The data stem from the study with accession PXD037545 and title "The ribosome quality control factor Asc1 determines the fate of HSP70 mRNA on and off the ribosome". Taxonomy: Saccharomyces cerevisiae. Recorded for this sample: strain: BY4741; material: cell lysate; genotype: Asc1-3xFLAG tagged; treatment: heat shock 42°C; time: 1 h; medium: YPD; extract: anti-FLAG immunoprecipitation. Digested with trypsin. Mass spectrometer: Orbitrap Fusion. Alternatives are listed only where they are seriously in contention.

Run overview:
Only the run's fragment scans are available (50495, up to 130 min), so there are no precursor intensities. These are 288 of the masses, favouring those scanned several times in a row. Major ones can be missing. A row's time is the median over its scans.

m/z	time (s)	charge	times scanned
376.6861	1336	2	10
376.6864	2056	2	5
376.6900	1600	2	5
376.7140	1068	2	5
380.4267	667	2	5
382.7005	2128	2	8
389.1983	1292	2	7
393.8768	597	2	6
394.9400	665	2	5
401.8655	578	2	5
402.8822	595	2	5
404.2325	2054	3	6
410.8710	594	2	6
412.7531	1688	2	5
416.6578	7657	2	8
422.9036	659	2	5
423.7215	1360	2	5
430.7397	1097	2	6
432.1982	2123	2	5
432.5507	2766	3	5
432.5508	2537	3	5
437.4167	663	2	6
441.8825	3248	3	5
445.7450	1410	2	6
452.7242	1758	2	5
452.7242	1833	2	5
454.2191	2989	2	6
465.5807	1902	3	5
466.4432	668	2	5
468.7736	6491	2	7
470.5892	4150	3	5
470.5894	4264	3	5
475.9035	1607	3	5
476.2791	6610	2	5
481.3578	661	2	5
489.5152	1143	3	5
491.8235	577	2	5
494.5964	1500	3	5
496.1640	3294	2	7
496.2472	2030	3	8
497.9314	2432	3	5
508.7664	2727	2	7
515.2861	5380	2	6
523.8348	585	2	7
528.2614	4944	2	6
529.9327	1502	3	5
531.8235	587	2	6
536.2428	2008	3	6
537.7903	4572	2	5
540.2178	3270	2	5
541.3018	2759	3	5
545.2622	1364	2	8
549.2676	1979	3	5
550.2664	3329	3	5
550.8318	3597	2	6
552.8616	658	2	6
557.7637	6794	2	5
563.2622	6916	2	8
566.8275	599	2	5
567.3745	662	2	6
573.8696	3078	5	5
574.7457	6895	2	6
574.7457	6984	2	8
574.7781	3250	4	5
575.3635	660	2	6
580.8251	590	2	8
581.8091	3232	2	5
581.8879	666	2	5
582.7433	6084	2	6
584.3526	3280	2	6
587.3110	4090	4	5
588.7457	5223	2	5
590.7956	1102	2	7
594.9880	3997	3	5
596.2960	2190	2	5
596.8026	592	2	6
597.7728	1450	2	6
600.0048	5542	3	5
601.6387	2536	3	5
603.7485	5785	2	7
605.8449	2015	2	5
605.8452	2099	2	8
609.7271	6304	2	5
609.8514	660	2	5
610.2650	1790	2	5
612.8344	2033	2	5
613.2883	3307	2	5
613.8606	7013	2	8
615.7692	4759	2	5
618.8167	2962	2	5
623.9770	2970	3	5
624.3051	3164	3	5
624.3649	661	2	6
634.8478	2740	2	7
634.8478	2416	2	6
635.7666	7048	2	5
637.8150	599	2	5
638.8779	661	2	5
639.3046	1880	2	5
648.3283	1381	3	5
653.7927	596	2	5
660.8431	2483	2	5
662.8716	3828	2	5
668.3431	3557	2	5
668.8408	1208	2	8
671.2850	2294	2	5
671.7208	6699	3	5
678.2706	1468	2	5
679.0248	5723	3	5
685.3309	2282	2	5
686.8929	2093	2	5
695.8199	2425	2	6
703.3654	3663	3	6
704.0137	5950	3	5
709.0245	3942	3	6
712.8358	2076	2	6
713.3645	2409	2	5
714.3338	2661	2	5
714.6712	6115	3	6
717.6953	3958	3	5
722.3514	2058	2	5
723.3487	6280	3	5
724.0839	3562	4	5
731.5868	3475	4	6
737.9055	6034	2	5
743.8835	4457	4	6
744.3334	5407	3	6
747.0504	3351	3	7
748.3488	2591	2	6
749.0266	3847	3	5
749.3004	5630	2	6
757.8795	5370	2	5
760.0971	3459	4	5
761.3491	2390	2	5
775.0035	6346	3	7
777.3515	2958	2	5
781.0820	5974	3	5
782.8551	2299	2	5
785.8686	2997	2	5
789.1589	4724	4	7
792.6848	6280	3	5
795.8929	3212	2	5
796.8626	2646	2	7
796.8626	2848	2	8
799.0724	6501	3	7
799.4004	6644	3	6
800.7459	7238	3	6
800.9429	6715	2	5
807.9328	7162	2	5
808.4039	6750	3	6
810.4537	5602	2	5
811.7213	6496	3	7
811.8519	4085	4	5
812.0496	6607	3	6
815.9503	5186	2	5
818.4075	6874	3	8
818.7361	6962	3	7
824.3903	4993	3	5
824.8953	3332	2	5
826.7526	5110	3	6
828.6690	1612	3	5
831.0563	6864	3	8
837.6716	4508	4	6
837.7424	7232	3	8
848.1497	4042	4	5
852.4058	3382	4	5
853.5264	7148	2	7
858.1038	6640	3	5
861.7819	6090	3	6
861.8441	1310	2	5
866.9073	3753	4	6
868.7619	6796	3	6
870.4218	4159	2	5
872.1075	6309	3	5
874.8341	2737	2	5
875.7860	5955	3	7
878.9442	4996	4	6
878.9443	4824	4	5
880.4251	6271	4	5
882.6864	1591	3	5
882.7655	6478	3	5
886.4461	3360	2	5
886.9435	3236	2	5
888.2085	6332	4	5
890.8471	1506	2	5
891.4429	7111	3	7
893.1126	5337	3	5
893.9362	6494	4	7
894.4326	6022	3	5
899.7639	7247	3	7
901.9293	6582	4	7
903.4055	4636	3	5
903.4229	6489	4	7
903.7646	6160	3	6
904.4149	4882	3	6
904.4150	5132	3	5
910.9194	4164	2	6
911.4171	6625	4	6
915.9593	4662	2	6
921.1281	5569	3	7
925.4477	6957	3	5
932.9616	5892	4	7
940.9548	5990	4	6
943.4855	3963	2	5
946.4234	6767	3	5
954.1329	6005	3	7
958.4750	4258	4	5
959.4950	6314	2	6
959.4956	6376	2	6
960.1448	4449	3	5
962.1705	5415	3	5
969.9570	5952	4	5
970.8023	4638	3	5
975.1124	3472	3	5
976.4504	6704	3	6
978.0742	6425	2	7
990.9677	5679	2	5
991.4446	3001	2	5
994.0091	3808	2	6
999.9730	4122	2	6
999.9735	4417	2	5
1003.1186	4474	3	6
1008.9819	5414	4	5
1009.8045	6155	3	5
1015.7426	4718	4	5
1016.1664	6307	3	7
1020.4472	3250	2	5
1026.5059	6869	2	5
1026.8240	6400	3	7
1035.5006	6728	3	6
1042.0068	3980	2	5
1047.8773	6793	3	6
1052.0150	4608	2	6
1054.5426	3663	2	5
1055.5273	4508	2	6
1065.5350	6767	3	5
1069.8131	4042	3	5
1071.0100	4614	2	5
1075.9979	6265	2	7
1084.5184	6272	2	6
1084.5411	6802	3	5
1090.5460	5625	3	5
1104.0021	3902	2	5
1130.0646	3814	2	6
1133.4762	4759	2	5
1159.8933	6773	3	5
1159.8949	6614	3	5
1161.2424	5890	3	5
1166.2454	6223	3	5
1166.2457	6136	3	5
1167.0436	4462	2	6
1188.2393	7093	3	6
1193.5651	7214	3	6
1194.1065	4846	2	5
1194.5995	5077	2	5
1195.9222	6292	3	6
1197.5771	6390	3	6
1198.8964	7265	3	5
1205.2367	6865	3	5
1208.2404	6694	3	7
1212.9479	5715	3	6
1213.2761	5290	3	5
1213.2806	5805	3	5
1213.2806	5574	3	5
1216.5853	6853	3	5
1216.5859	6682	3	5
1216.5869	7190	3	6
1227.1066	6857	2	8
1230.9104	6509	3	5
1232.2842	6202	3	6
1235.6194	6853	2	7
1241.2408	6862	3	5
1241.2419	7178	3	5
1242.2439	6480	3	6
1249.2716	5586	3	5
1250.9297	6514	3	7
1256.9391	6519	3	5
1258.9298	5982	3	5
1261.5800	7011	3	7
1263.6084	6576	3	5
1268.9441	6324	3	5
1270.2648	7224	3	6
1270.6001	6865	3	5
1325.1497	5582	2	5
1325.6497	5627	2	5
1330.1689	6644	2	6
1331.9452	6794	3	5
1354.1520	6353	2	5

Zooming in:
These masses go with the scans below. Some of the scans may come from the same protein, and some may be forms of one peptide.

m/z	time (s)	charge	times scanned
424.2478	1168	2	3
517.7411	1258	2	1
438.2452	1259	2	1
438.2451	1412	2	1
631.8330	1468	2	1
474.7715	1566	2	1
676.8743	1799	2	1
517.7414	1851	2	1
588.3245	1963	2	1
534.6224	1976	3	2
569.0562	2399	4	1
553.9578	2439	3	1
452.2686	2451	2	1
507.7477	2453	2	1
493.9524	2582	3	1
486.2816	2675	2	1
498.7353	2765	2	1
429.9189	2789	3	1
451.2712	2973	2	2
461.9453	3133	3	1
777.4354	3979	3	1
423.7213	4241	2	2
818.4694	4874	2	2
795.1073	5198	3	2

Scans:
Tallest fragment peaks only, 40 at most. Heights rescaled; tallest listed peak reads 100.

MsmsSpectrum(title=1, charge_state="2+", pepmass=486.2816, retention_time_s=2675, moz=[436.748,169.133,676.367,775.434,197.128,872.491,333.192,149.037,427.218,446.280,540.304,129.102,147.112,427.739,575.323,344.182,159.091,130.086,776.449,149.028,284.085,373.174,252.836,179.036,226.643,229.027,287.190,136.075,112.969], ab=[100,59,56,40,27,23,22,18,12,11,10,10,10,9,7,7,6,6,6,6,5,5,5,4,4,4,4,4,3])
Explained peaks:
147.112,y1
333.192,y2
446.280,y3
575.323,y4
676.367,y5
775.434,y6
872.491,y7
436.748,y7++
197.128,b2
129.102,y1-H2O
130.086,y1-NH3
427.739,y7-H2O++
169.133,a2
344.182,TEI internal
427.218,PVTE internal
540.304,PVTEI internal
159.091,imm. W
Call: VPVTEIWK [confident]

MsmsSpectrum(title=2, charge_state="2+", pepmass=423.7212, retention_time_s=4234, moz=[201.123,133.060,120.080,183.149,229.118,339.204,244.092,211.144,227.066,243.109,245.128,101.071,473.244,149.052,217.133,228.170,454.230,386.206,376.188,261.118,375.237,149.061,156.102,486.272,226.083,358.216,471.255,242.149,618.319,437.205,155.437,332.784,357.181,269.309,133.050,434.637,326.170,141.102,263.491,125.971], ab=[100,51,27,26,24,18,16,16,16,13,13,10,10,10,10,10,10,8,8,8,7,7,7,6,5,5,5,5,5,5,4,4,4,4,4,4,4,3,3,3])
Explained peaks:
133.060,y1
261.118,y2
471.255,y4
618.319,y5
229.118,b2
376.188,b3
473.244,b4
243.109,y2-H2O
244.092,y2-NH3
357.181,y3-NH3
454.230,y4-NH3
201.123,a2
183.149,PL-CO internal
211.144,PL internal
217.133,FP-CO internal
242.149,LQ internal
245.128,FP internal
339.204,PLQ internal
486.272,FPLQ internal
101.071,imm. Q
120.080,imm. F
Call: DIFPLQN [fairly confident]

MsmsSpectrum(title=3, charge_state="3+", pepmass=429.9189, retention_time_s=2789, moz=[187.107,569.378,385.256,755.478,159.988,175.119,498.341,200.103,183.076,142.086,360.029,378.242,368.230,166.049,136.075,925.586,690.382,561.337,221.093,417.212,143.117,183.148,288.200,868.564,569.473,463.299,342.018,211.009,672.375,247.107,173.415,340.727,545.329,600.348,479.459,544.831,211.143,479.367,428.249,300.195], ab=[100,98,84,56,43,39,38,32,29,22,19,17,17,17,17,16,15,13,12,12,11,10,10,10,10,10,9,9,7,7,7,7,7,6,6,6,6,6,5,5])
Explained peaks:
175.119,y1
288.200,y2
385.256,y3
498.341,y4
569.378,y5
755.478,y6
378.242,y6++
868.564,y7
925.586,y8
463.299,y8++
544.831,y9++
200.103,b2
368.230,y3-NH3
600.348,y10-NH3++
183.076,b2-NH3
183.148,LP-CO internal
211.143,LP internal
221.093,YG internal
428.249,GIK(cm)A internal
136.075,imm. Y
545.329,y9++ isotope
Call: AQYGIK(cm)ALPIR [leaning]

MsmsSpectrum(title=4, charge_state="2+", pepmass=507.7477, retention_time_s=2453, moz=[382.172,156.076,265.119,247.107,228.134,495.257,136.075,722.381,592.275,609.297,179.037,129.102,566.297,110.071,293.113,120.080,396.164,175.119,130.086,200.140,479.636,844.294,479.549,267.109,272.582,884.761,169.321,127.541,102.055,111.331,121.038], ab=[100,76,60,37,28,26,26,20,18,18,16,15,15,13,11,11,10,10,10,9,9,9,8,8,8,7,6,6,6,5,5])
Explained peaks:
156.076,y1
382.172,y3
495.257,y4
609.297,y5
722.381,y6
293.113,b2
267.109,y2-H2O
592.275,y5-NH3
102.055,a1
265.119,a2
200.140,LN-CO internal
228.134,LN internal
110.071,imm. H
136.075,imm. Y
Call: EYLNLPEH [confident]

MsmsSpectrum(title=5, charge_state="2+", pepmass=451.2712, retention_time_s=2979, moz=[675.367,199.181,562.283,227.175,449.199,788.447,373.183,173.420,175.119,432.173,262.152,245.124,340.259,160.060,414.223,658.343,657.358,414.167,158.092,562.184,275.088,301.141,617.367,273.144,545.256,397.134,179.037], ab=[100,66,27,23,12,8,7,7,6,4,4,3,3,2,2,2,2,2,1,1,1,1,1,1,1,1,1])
Explained peaks: none made
Call: unidentified

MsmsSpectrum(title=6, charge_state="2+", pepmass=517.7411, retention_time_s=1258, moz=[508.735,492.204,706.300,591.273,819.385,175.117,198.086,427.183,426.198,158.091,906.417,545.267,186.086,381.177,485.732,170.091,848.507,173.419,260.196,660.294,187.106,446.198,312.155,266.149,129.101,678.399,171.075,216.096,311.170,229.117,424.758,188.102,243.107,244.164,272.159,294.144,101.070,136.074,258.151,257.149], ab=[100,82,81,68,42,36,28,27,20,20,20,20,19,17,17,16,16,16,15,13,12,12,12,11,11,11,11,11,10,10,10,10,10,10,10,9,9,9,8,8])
Explained peaks:
175.117,y1
492.204,y4
591.273,y5
706.300,y6
819.385,y7
906.417,y8
216.096,b2
158.091,y1-NH3
198.086,b2-H2O
311.170,b3-H2O
312.155,b3-NH3
426.198,b4-H2O
427.183,b4-NH3
101.070,a1
188.102,a2
508.735,p-H2O++
187.106,VS internal
229.117,LD internal
Call: QSLDVSS(fo)DR [tentative]; or QSLDVS(fo)SDR [tentative]

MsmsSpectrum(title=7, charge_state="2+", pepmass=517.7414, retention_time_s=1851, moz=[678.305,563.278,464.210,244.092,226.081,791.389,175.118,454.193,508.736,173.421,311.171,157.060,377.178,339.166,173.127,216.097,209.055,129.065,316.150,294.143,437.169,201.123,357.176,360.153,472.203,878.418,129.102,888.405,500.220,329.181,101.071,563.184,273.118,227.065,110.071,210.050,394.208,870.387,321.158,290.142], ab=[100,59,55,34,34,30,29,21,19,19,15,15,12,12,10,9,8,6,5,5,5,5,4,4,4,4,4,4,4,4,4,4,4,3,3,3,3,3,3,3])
Explained peaks:
175.118,y1
290.142,y2
377.178,y3
464.210,y4
563.278,y5
678.305,y6
791.389,y7
878.418,y8
157.060,b1
244.092,b2
357.176,b3
472.203,b4
273.118,y2-NH3
360.153,y3-NH3
226.081,b2-H2O
227.065,b2-NH3
339.166,b3-H2O
454.193,b4-H2O
129.065,a1
216.097,a2
329.181,a3
508.736,p-H2O++
173.127,SL-CO internal
201.123,SL internal
316.150,SLD internal
101.071,imm. Q
Call: (fo)-QSLDVSSDR [fairly confident]

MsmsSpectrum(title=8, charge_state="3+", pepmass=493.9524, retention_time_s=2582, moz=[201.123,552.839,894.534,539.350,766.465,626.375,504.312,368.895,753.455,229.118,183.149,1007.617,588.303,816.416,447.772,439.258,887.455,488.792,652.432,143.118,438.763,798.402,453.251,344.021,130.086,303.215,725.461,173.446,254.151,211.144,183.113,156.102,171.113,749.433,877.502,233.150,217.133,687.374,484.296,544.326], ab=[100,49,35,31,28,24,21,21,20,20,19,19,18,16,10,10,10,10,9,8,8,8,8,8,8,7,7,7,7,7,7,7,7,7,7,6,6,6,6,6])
Against scan 2, this peptide measures about 633.41 Da heavier. The peaks in common include that scan's b2. Shifted by that mass: that scan's y1 to 766.465 (y6 here), y2 to 894.534 (y7 here).
Explained peaks:
303.215,y2
539.350,y4
652.432,y5
766.465,y6
894.534,y7
447.772,y7++
1007.617,y8
504.312,y8++
552.839,y9++
368.895,y9+++
626.375,y10++
229.118,b2
130.086,y1-NH3
877.502,y7-NH3
439.258,y7-NH3++
544.326,y9-NH3++
201.123,a2
183.149,PL-CO internal
211.144,PL internal
453.251,PLQN internal
Call: DIFPLQNIHVRK [confident]

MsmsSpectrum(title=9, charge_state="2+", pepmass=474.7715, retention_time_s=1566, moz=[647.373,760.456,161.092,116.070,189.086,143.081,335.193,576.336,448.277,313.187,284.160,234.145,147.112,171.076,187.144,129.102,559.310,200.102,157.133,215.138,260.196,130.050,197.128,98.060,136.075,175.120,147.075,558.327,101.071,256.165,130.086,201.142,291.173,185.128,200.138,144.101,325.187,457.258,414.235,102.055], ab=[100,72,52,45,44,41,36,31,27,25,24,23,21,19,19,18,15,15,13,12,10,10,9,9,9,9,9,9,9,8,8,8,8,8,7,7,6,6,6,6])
Explained peaks:
147.112,y1
234.145,y2
335.193,y3
448.277,y4
576.336,y5
647.373,y6
760.456,y7
189.086,b2
129.102,y1-H2O
130.086,y1-NH3
558.327,y5-H2O
559.310,y5-NH3
171.076,b2-H2O
284.160,b3-H2O
161.092,a2
157.133,LA-CO internal
185.128,LA internal
187.144,TL-CO internal
197.128,TL-H2O internal
200.102,AQ internal
215.138,TL internal
313.187,LAQ internal
414.235,TLAQ internal
101.071,imm. Q
Call: STLAQLTSK [confident]

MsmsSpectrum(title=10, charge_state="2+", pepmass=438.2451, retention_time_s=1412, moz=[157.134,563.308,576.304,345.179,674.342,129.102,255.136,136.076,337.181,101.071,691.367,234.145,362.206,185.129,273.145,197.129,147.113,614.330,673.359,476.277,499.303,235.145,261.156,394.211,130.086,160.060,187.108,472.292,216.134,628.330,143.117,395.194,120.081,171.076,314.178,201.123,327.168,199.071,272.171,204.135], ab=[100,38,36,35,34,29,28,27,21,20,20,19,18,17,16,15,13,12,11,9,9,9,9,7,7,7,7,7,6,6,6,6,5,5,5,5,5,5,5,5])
Explained peaks:
147.113,y1
234.145,y2
476.277,y4
563.308,y5
691.367,y6
185.129,b2
129.102,y1-H2O
130.086,y1-NH3
216.134,y2-H2O
345.179,y3-H2O
273.145,y5-H2O++
673.359,y6-H2O
674.342,y6-NH3
337.181,y6-H2O++
394.211,y7-NH3++
157.134,a2
201.123,SL internal
101.071,imm. Q
Call: ALQSLT(fo)SK [leaning]; or ALQS(fo)LTSK [doubtful]

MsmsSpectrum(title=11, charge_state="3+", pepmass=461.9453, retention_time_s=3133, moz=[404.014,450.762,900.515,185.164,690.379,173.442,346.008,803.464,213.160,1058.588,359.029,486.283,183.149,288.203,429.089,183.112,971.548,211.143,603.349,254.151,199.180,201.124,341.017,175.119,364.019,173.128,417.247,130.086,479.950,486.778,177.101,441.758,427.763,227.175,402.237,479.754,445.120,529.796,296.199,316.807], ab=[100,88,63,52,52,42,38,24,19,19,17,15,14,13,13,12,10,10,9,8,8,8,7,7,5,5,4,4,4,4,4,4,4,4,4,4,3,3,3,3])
Explained peaks:
175.119,y1
288.203,y2
417.247,y3
603.349,y4
690.379,y5
803.464,y6
402.237,y6++
900.515,y7
450.762,y7++
971.548,y8
486.283,y8++
1058.588,y9
529.796,y9++
213.160,b2
441.758,y7-H2O++
185.164,a2
173.128,LS-CO internal
183.112,LS-H2O internal
183.149,PL-CO internal
199.180,LL-CO internal
201.124,LS internal
211.143,PL internal
227.175,LL internal
Call: VLLSAPLSK(cm)ELR [leaning]

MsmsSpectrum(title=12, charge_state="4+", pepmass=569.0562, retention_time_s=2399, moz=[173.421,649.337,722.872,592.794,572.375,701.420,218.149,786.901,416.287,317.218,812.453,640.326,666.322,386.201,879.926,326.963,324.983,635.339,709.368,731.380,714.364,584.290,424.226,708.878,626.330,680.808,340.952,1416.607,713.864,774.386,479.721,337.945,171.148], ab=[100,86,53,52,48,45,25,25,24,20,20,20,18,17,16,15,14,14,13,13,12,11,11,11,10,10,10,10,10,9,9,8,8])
Explained peaks:
218.149,y2
317.218,y3
416.287,y4
572.375,y6
701.420,y7
592.794,b9++
649.337,b10++
722.872,b11++
786.901,b12++
879.926,b14++
812.453,y8-NH3
640.326,b10-H2O++
713.864,b11-H2O++
714.364,b11-NH3++
424.226,YLF internal
Call: EDRNKIHQYLFQEGVVVAK [confident]

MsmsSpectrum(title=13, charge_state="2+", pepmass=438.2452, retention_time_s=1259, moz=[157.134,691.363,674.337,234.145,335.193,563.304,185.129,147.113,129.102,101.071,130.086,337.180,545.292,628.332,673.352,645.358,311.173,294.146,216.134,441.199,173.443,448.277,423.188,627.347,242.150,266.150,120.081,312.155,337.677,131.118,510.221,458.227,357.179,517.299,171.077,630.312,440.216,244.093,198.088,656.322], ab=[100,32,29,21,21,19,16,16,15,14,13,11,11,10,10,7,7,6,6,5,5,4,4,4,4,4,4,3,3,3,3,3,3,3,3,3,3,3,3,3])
Explained peaks:
147.113,y1
234.145,y2
335.193,y3
448.277,y4
563.304,y5
691.363,y6
185.129,b2
129.102,y1-H2O
130.086,y1-NH3
216.134,y2-H2O
545.292,y5-H2O
673.352,y6-H2O
674.337,y6-NH3
337.180,y6-H2O++
157.134,a2
242.150,LQ internal
244.093,QS(fo) internal
357.179,LQS(fo) internal
458.227,QS(fo)LT internal
101.071,imm. Q
Call: ALQS(fo)LTSK [fairly confident]

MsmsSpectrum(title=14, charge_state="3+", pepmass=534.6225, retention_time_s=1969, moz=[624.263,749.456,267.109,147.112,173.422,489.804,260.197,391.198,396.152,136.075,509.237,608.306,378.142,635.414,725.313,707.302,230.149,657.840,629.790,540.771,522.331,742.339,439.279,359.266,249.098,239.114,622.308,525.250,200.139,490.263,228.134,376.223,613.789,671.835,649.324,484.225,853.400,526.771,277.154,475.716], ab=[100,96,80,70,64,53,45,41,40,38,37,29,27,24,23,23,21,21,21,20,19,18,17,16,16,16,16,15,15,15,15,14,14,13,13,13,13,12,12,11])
Explained peaks:
147.112,y1
260.197,y2
359.266,y3
522.331,y4
635.414,y5
749.456,y6
439.279,y7++
489.804,y8++
267.109,b2
396.152,b3
509.237,b4
624.263,b5
725.313,b6
853.400,b7
484.225,b8++
540.771,b9++
622.308,b10++
671.835,b11++
249.098,b2-H2O
378.142,b3-H2O
707.302,b6-H2O
475.716,b8-NH3++
613.789,b10-NH3++
239.114,a2
200.139,NL-CO internal
228.134,NL internal
230.149,TK internal
277.154,LY internal
376.223,LYV internal
391.198,NLY internal
490.263,NLYV internal
136.075,imm. Y
Call: HEEIDTKNLYVIK [confident]

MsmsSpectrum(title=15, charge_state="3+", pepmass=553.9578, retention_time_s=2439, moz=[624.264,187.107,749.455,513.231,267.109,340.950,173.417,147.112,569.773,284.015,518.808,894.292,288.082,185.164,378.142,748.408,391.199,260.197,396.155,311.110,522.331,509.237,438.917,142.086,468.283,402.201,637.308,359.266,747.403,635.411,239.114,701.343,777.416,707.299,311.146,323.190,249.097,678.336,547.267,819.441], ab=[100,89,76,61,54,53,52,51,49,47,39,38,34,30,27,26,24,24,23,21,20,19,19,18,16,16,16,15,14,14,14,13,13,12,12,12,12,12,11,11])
Compared with scan 14, the neutral mass is about 58.01 Da heavier. Recurring here: that scan's b4, b5, y1, y2, y3, y4, y5 and y6. Moved by the same mass, divided by the ion's charge: scan 14's b8++ to 513.231, b9++ to 569.773, y7++ to 468.283, y8++ to 518.808.
Explained peaks:
147.112,y1
260.197,y2
359.266,y3
522.331,y4
635.411,y5
749.455,y6
468.283,y7++
518.808,y8++
267.109,b2
396.155,b3
509.237,b4
624.264,b5
513.231,b8++
569.773,b9++
249.097,b2-H2O
378.142,b3-H2O
707.299,b6-H2O
239.114,a2
391.199,NLY internal
402.201,TK(cm)N internal
Call: HEEIDTK(cm)NLYVIK [leaning]

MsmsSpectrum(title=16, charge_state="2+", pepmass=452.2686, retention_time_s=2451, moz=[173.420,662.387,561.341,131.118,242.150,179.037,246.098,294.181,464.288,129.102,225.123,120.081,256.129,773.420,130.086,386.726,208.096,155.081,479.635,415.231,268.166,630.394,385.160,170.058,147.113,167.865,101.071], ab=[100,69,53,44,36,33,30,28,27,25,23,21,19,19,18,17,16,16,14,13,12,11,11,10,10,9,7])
Explained peaks:
147.113,y1
294.181,y2
464.288,y4
561.341,y5
662.387,y6
242.150,b2
129.102,y1-H2O
130.086,y1-NH3
773.420,y7-NH3
386.726,y7-H2O++
225.123,b2-NH3
155.081,PG internal
256.129,TPG internal
268.166,PGL internal
415.231,PGLF internal
101.071,imm. Q
120.081,imm. F
Call: LQTPGLFK [confident]

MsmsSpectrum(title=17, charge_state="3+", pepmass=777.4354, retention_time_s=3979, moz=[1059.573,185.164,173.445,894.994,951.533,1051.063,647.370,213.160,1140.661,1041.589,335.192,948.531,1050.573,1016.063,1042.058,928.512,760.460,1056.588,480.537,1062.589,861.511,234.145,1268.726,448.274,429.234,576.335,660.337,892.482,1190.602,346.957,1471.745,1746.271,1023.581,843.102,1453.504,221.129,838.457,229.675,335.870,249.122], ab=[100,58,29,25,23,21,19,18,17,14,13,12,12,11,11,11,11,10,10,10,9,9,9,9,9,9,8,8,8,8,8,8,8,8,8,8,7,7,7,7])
Compared with scan 9, this peptide measures about 1381.76 Da heavier. Recurring here: scan 9's y2, y3, y4, y5, y6 and y7.
Explained peaks:
234.145,y2
335.192,y3
448.274,y4
576.335,y5
647.370,y6
760.460,y7
861.511,y8
948.531,y9
1062.589,y10
838.457,y15++
894.994,y16++
951.533,y17++
1016.063,y18++
1059.573,y19++
213.160,b2
429.234,b4
1041.589,b9
1140.661,b10
1268.726,b11
1050.573,y19-H2O++
1051.063,y19-NH3++
1023.581,b9-H2O
185.164,a2
Call: VISEILTREVQNSTLAQLTSK [confident]

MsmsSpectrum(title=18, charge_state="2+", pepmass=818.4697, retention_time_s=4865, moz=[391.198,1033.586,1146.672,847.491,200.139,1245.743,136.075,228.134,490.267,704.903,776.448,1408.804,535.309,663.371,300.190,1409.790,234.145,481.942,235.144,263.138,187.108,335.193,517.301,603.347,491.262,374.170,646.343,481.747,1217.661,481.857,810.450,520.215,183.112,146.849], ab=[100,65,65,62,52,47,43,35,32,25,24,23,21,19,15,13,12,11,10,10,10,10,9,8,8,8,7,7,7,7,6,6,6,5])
Explained peaks:
234.145,y2
335.193,y3
535.309,y5
663.371,y6
776.448,y7
847.491,y8
1033.586,y9
517.301,y9++
1146.672,y10
1245.743,y11
1408.804,y12
704.903,y12++
228.134,b2
391.198,b3
490.267,b4
603.347,b5
646.343,y6-NH3
374.170,b3-NH3
200.139,a2
235.144,YV-CO internal
263.138,YV internal
300.190,IK(cm) internal
136.075,imm. Y
Call: NLYVIK(cm)ALQSLTSK [leaning]

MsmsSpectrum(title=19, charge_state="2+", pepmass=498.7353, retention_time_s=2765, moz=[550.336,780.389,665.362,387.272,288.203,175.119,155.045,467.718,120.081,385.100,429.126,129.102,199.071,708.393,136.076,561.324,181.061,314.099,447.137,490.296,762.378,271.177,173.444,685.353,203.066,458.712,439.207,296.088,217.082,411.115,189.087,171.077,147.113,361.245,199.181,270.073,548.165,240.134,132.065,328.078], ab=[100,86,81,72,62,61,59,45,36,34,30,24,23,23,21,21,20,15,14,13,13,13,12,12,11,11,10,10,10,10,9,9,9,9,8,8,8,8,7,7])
Explained peaks:
175.119,y1
288.203,y2
387.272,y3
550.336,y4
665.362,y5
780.389,y6
217.082,b2
447.137,b4
271.177,y2-NH3
762.378,y6-H2O
199.071,b2-H2O
314.099,b3-H2O
429.126,b4-H2O
189.087,a2
203.066,SD internal
136.076,imm. Y
Call: (fo)-TSDDYVLR [leaning]; or TS(fo)DDYVLR [doubtful]

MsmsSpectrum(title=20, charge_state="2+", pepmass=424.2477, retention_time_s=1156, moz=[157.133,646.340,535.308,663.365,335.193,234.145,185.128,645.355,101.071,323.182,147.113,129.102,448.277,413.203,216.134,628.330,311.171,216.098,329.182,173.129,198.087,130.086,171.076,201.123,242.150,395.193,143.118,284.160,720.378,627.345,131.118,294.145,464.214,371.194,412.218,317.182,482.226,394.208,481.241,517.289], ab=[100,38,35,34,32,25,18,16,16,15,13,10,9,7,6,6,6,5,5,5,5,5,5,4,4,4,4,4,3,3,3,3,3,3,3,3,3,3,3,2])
Compared with scan 13, the neutral mass is about 28.00 Da lighter. The peaks in common include that scan's b2, y1, y2, y3 and y4. Moved by the same mass: that scan's y5 to 535.308, y6 to 663.365.
Explained peaks:
147.113,y1
234.145,y2
335.193,y3
448.277,y4
535.308,y5
663.365,y6
185.128,b2
129.102,y1-H2O
130.086,y1-NH3
216.134,y2-H2O
317.182,y3-H2O
645.355,y6-H2O
646.340,y6-NH3
323.182,y6-H2O++
157.133,a2
173.129,SL-CO internal
198.087,QS-H2O internal
201.123,SL internal
216.098,QS internal
242.150,LQ internal
311.171,LQS-H2O internal
329.182,LQS internal
101.071,imm. Q
Call: ALQSLTSK [confident]

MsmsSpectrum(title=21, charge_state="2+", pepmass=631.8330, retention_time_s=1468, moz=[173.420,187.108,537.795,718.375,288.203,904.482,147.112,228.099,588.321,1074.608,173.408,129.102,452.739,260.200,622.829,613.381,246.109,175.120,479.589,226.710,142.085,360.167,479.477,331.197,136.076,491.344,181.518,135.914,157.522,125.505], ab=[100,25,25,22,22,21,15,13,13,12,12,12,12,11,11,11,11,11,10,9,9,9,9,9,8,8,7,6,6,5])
Explained peaks:
147.112,y1
260.200,y2
718.375,y7
904.482,y8
452.739,y8++
537.795,y10++
588.321,y11++
246.109,b3
129.102,y1-H2O
228.099,b3-H2O
622.829,p-H2O++
Call: STGLK(cm)NASDALK [leaning]

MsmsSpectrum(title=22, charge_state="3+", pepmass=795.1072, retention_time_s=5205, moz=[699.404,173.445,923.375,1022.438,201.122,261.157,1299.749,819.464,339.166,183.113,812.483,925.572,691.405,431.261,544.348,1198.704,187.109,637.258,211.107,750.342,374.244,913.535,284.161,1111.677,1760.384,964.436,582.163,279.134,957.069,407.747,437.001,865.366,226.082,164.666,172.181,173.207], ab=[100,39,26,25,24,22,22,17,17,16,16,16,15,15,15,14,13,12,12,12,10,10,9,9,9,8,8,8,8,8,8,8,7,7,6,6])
Explained peaks:
261.157,y2
374.244,y3
699.404,y6
812.483,y7
925.572,y8
1111.677,y9
1198.704,y10
1299.749,y11
913.535,y16++
211.107,b2-H2O
339.166,b3-H2O
201.122,a2
Call: EVQNSTLAQLTSK(cm)LIPEVINK [leaning]

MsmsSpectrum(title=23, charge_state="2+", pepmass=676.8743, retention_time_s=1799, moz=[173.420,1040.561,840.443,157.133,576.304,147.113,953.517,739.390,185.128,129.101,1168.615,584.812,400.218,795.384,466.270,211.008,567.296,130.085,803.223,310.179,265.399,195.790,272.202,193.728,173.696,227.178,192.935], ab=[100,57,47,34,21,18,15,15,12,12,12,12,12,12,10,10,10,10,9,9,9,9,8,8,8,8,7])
Relative to scan 20, this peptide measures about 505.25 Da heavier. Shared peaks include scan 20's b2 and y1. Shifted by that mass: scan 20's y2 to 739.390 (y6 here), y3 to 840.443 (y7 here), y4 to 953.517 (y8 here), y5 to 1040.561 (y9 here), y6 to 1168.615 (y10 here).
Explained peaks:
147.113,y1
466.270,y4
739.390,y6
840.443,y7
953.517,y8
1040.561,y9
1168.615,y10
584.812,y10++
185.128,b2
400.218,b4
129.101,y1-H2O
130.085,y1-NH3
576.304,y10-NH3++
157.133,a2
Call: ALQSLTSK(cm)GYVK [leaning]

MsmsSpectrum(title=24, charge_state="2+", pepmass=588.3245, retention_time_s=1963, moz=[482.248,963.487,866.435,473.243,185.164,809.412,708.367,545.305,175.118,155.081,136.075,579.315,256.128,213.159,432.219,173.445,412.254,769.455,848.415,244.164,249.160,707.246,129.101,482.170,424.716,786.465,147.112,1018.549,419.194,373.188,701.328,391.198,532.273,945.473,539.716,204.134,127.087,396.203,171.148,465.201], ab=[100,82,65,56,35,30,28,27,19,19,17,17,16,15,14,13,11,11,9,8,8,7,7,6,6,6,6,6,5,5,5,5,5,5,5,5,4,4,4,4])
Explained peaks:
175.118,y1
432.219,y3
545.305,y4
708.367,y5
809.412,y6
866.435,y7
963.487,y8
482.248,y8++
213.159,b2
396.203,y6-H2O++
848.415,y7-H2O
424.716,y7-H2O++
945.473,y8-H2O
473.243,y8-H2O++
185.164,a2
579.315,p-H2O++
127.087,PG-CO internal
155.081,PG internal
256.128,PGT internal
419.194,PGTY internal
532.273,PGTYI internal
136.075,imm. Y
Call: IVPGTYIQER [confident]

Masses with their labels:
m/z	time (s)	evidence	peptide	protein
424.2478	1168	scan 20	ALQSLTSK	RPS10A (or a close relative)
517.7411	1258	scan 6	QSLDVSS(fo)DR (site uncertain)	RPL26A (or a close relative)
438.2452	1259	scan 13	ALQS(fo)LTSK	RPS10A (or a close relative)
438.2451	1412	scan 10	ALQSLT(fo)SK (site uncertain)	RPS10A (or a close relative)
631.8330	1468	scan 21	STGLK(cm)NASDALK (uncertain)	RPS1B, if the peptide is right
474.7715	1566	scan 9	STLAQLTSK	RPS1B (or a close relative)
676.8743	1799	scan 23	ALQSLTSK(cm)GYVK (uncertain)	RPS10A (or a close relative), if the peptide is right
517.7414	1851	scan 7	(fo)-QSLDVSSDR	RPL26A (or a close relative)
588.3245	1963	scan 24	IVPGTYIQER	RPS10A (or a close relative)
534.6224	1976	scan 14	HEEIDTKNLYVIK	RPS10A (or a close relative)
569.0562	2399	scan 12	EDRNKIHQYLFQEGVVVAK	RPS10A
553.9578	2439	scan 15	HEEIDTK(cm)NLYVIK (uncertain)	RPS10A (or a close relative), if the peptide is right
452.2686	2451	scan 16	LQTPGLFK	PDS5
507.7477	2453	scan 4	EYLNLPEH	RPS10A (or a close relative)
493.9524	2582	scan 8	DIFPLQNIHVRK	RPS1B (or a close relative)
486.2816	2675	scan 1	VPVTEIWK	PDS5
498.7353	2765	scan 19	(fo)-TSDDYVLR (site uncertain)	RPS1B (or a close relative)
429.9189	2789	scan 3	AQYGIK(cm)ALPIR (uncertain)	RPL26A (or a close relative), if the peptide is right
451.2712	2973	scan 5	unknown	-
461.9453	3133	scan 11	VLLSAPLSK(cm)ELR (uncertain)	RPL26A (or a close relative), if the peptide is right
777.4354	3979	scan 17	VISEILTREVQNSTLAQLTSK	RPS1B
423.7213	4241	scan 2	DIFPLQN	RPS1B (or a close relative)
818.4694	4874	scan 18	NLYVIK(cm)ALQSLTSK (uncertain)	RPS10A (or a close relative), if the peptide is right
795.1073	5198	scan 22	EVQNSTLAQLTSK(cm)LIPEVINK (uncertain)	RPS1B, if the peptide is right

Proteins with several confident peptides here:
- Scans 1 and 16: 2 peptides of Sister chromatid cohesion protein PDS5 (PDS5, Q04264). These scans cover residues 385-392 and 607-614 of its 1277 residues.
- Scans 2, 8, 9, 17 and 19: 5 peptides of Small ribosomal subunit protein eS1B (RPS1B, P23248). These scans cover residues 129-136, 167-187 and 203-214 of its 255 residues. 4 of the peptides could also come from a close relative. Scans 21 and 22 may belong here too.
- Scans 4, 10, 12, 13, 14, 20 and 24: 5 peptides of Small ribosomal subunit protein eS10A (RPS10A, Q08745). These scans cover residues 6-24, 32-52 and 78-95 of its 105 residues. 4 of the peptides could also come from a close relative. Scans 15, 18 and 23 may belong here too.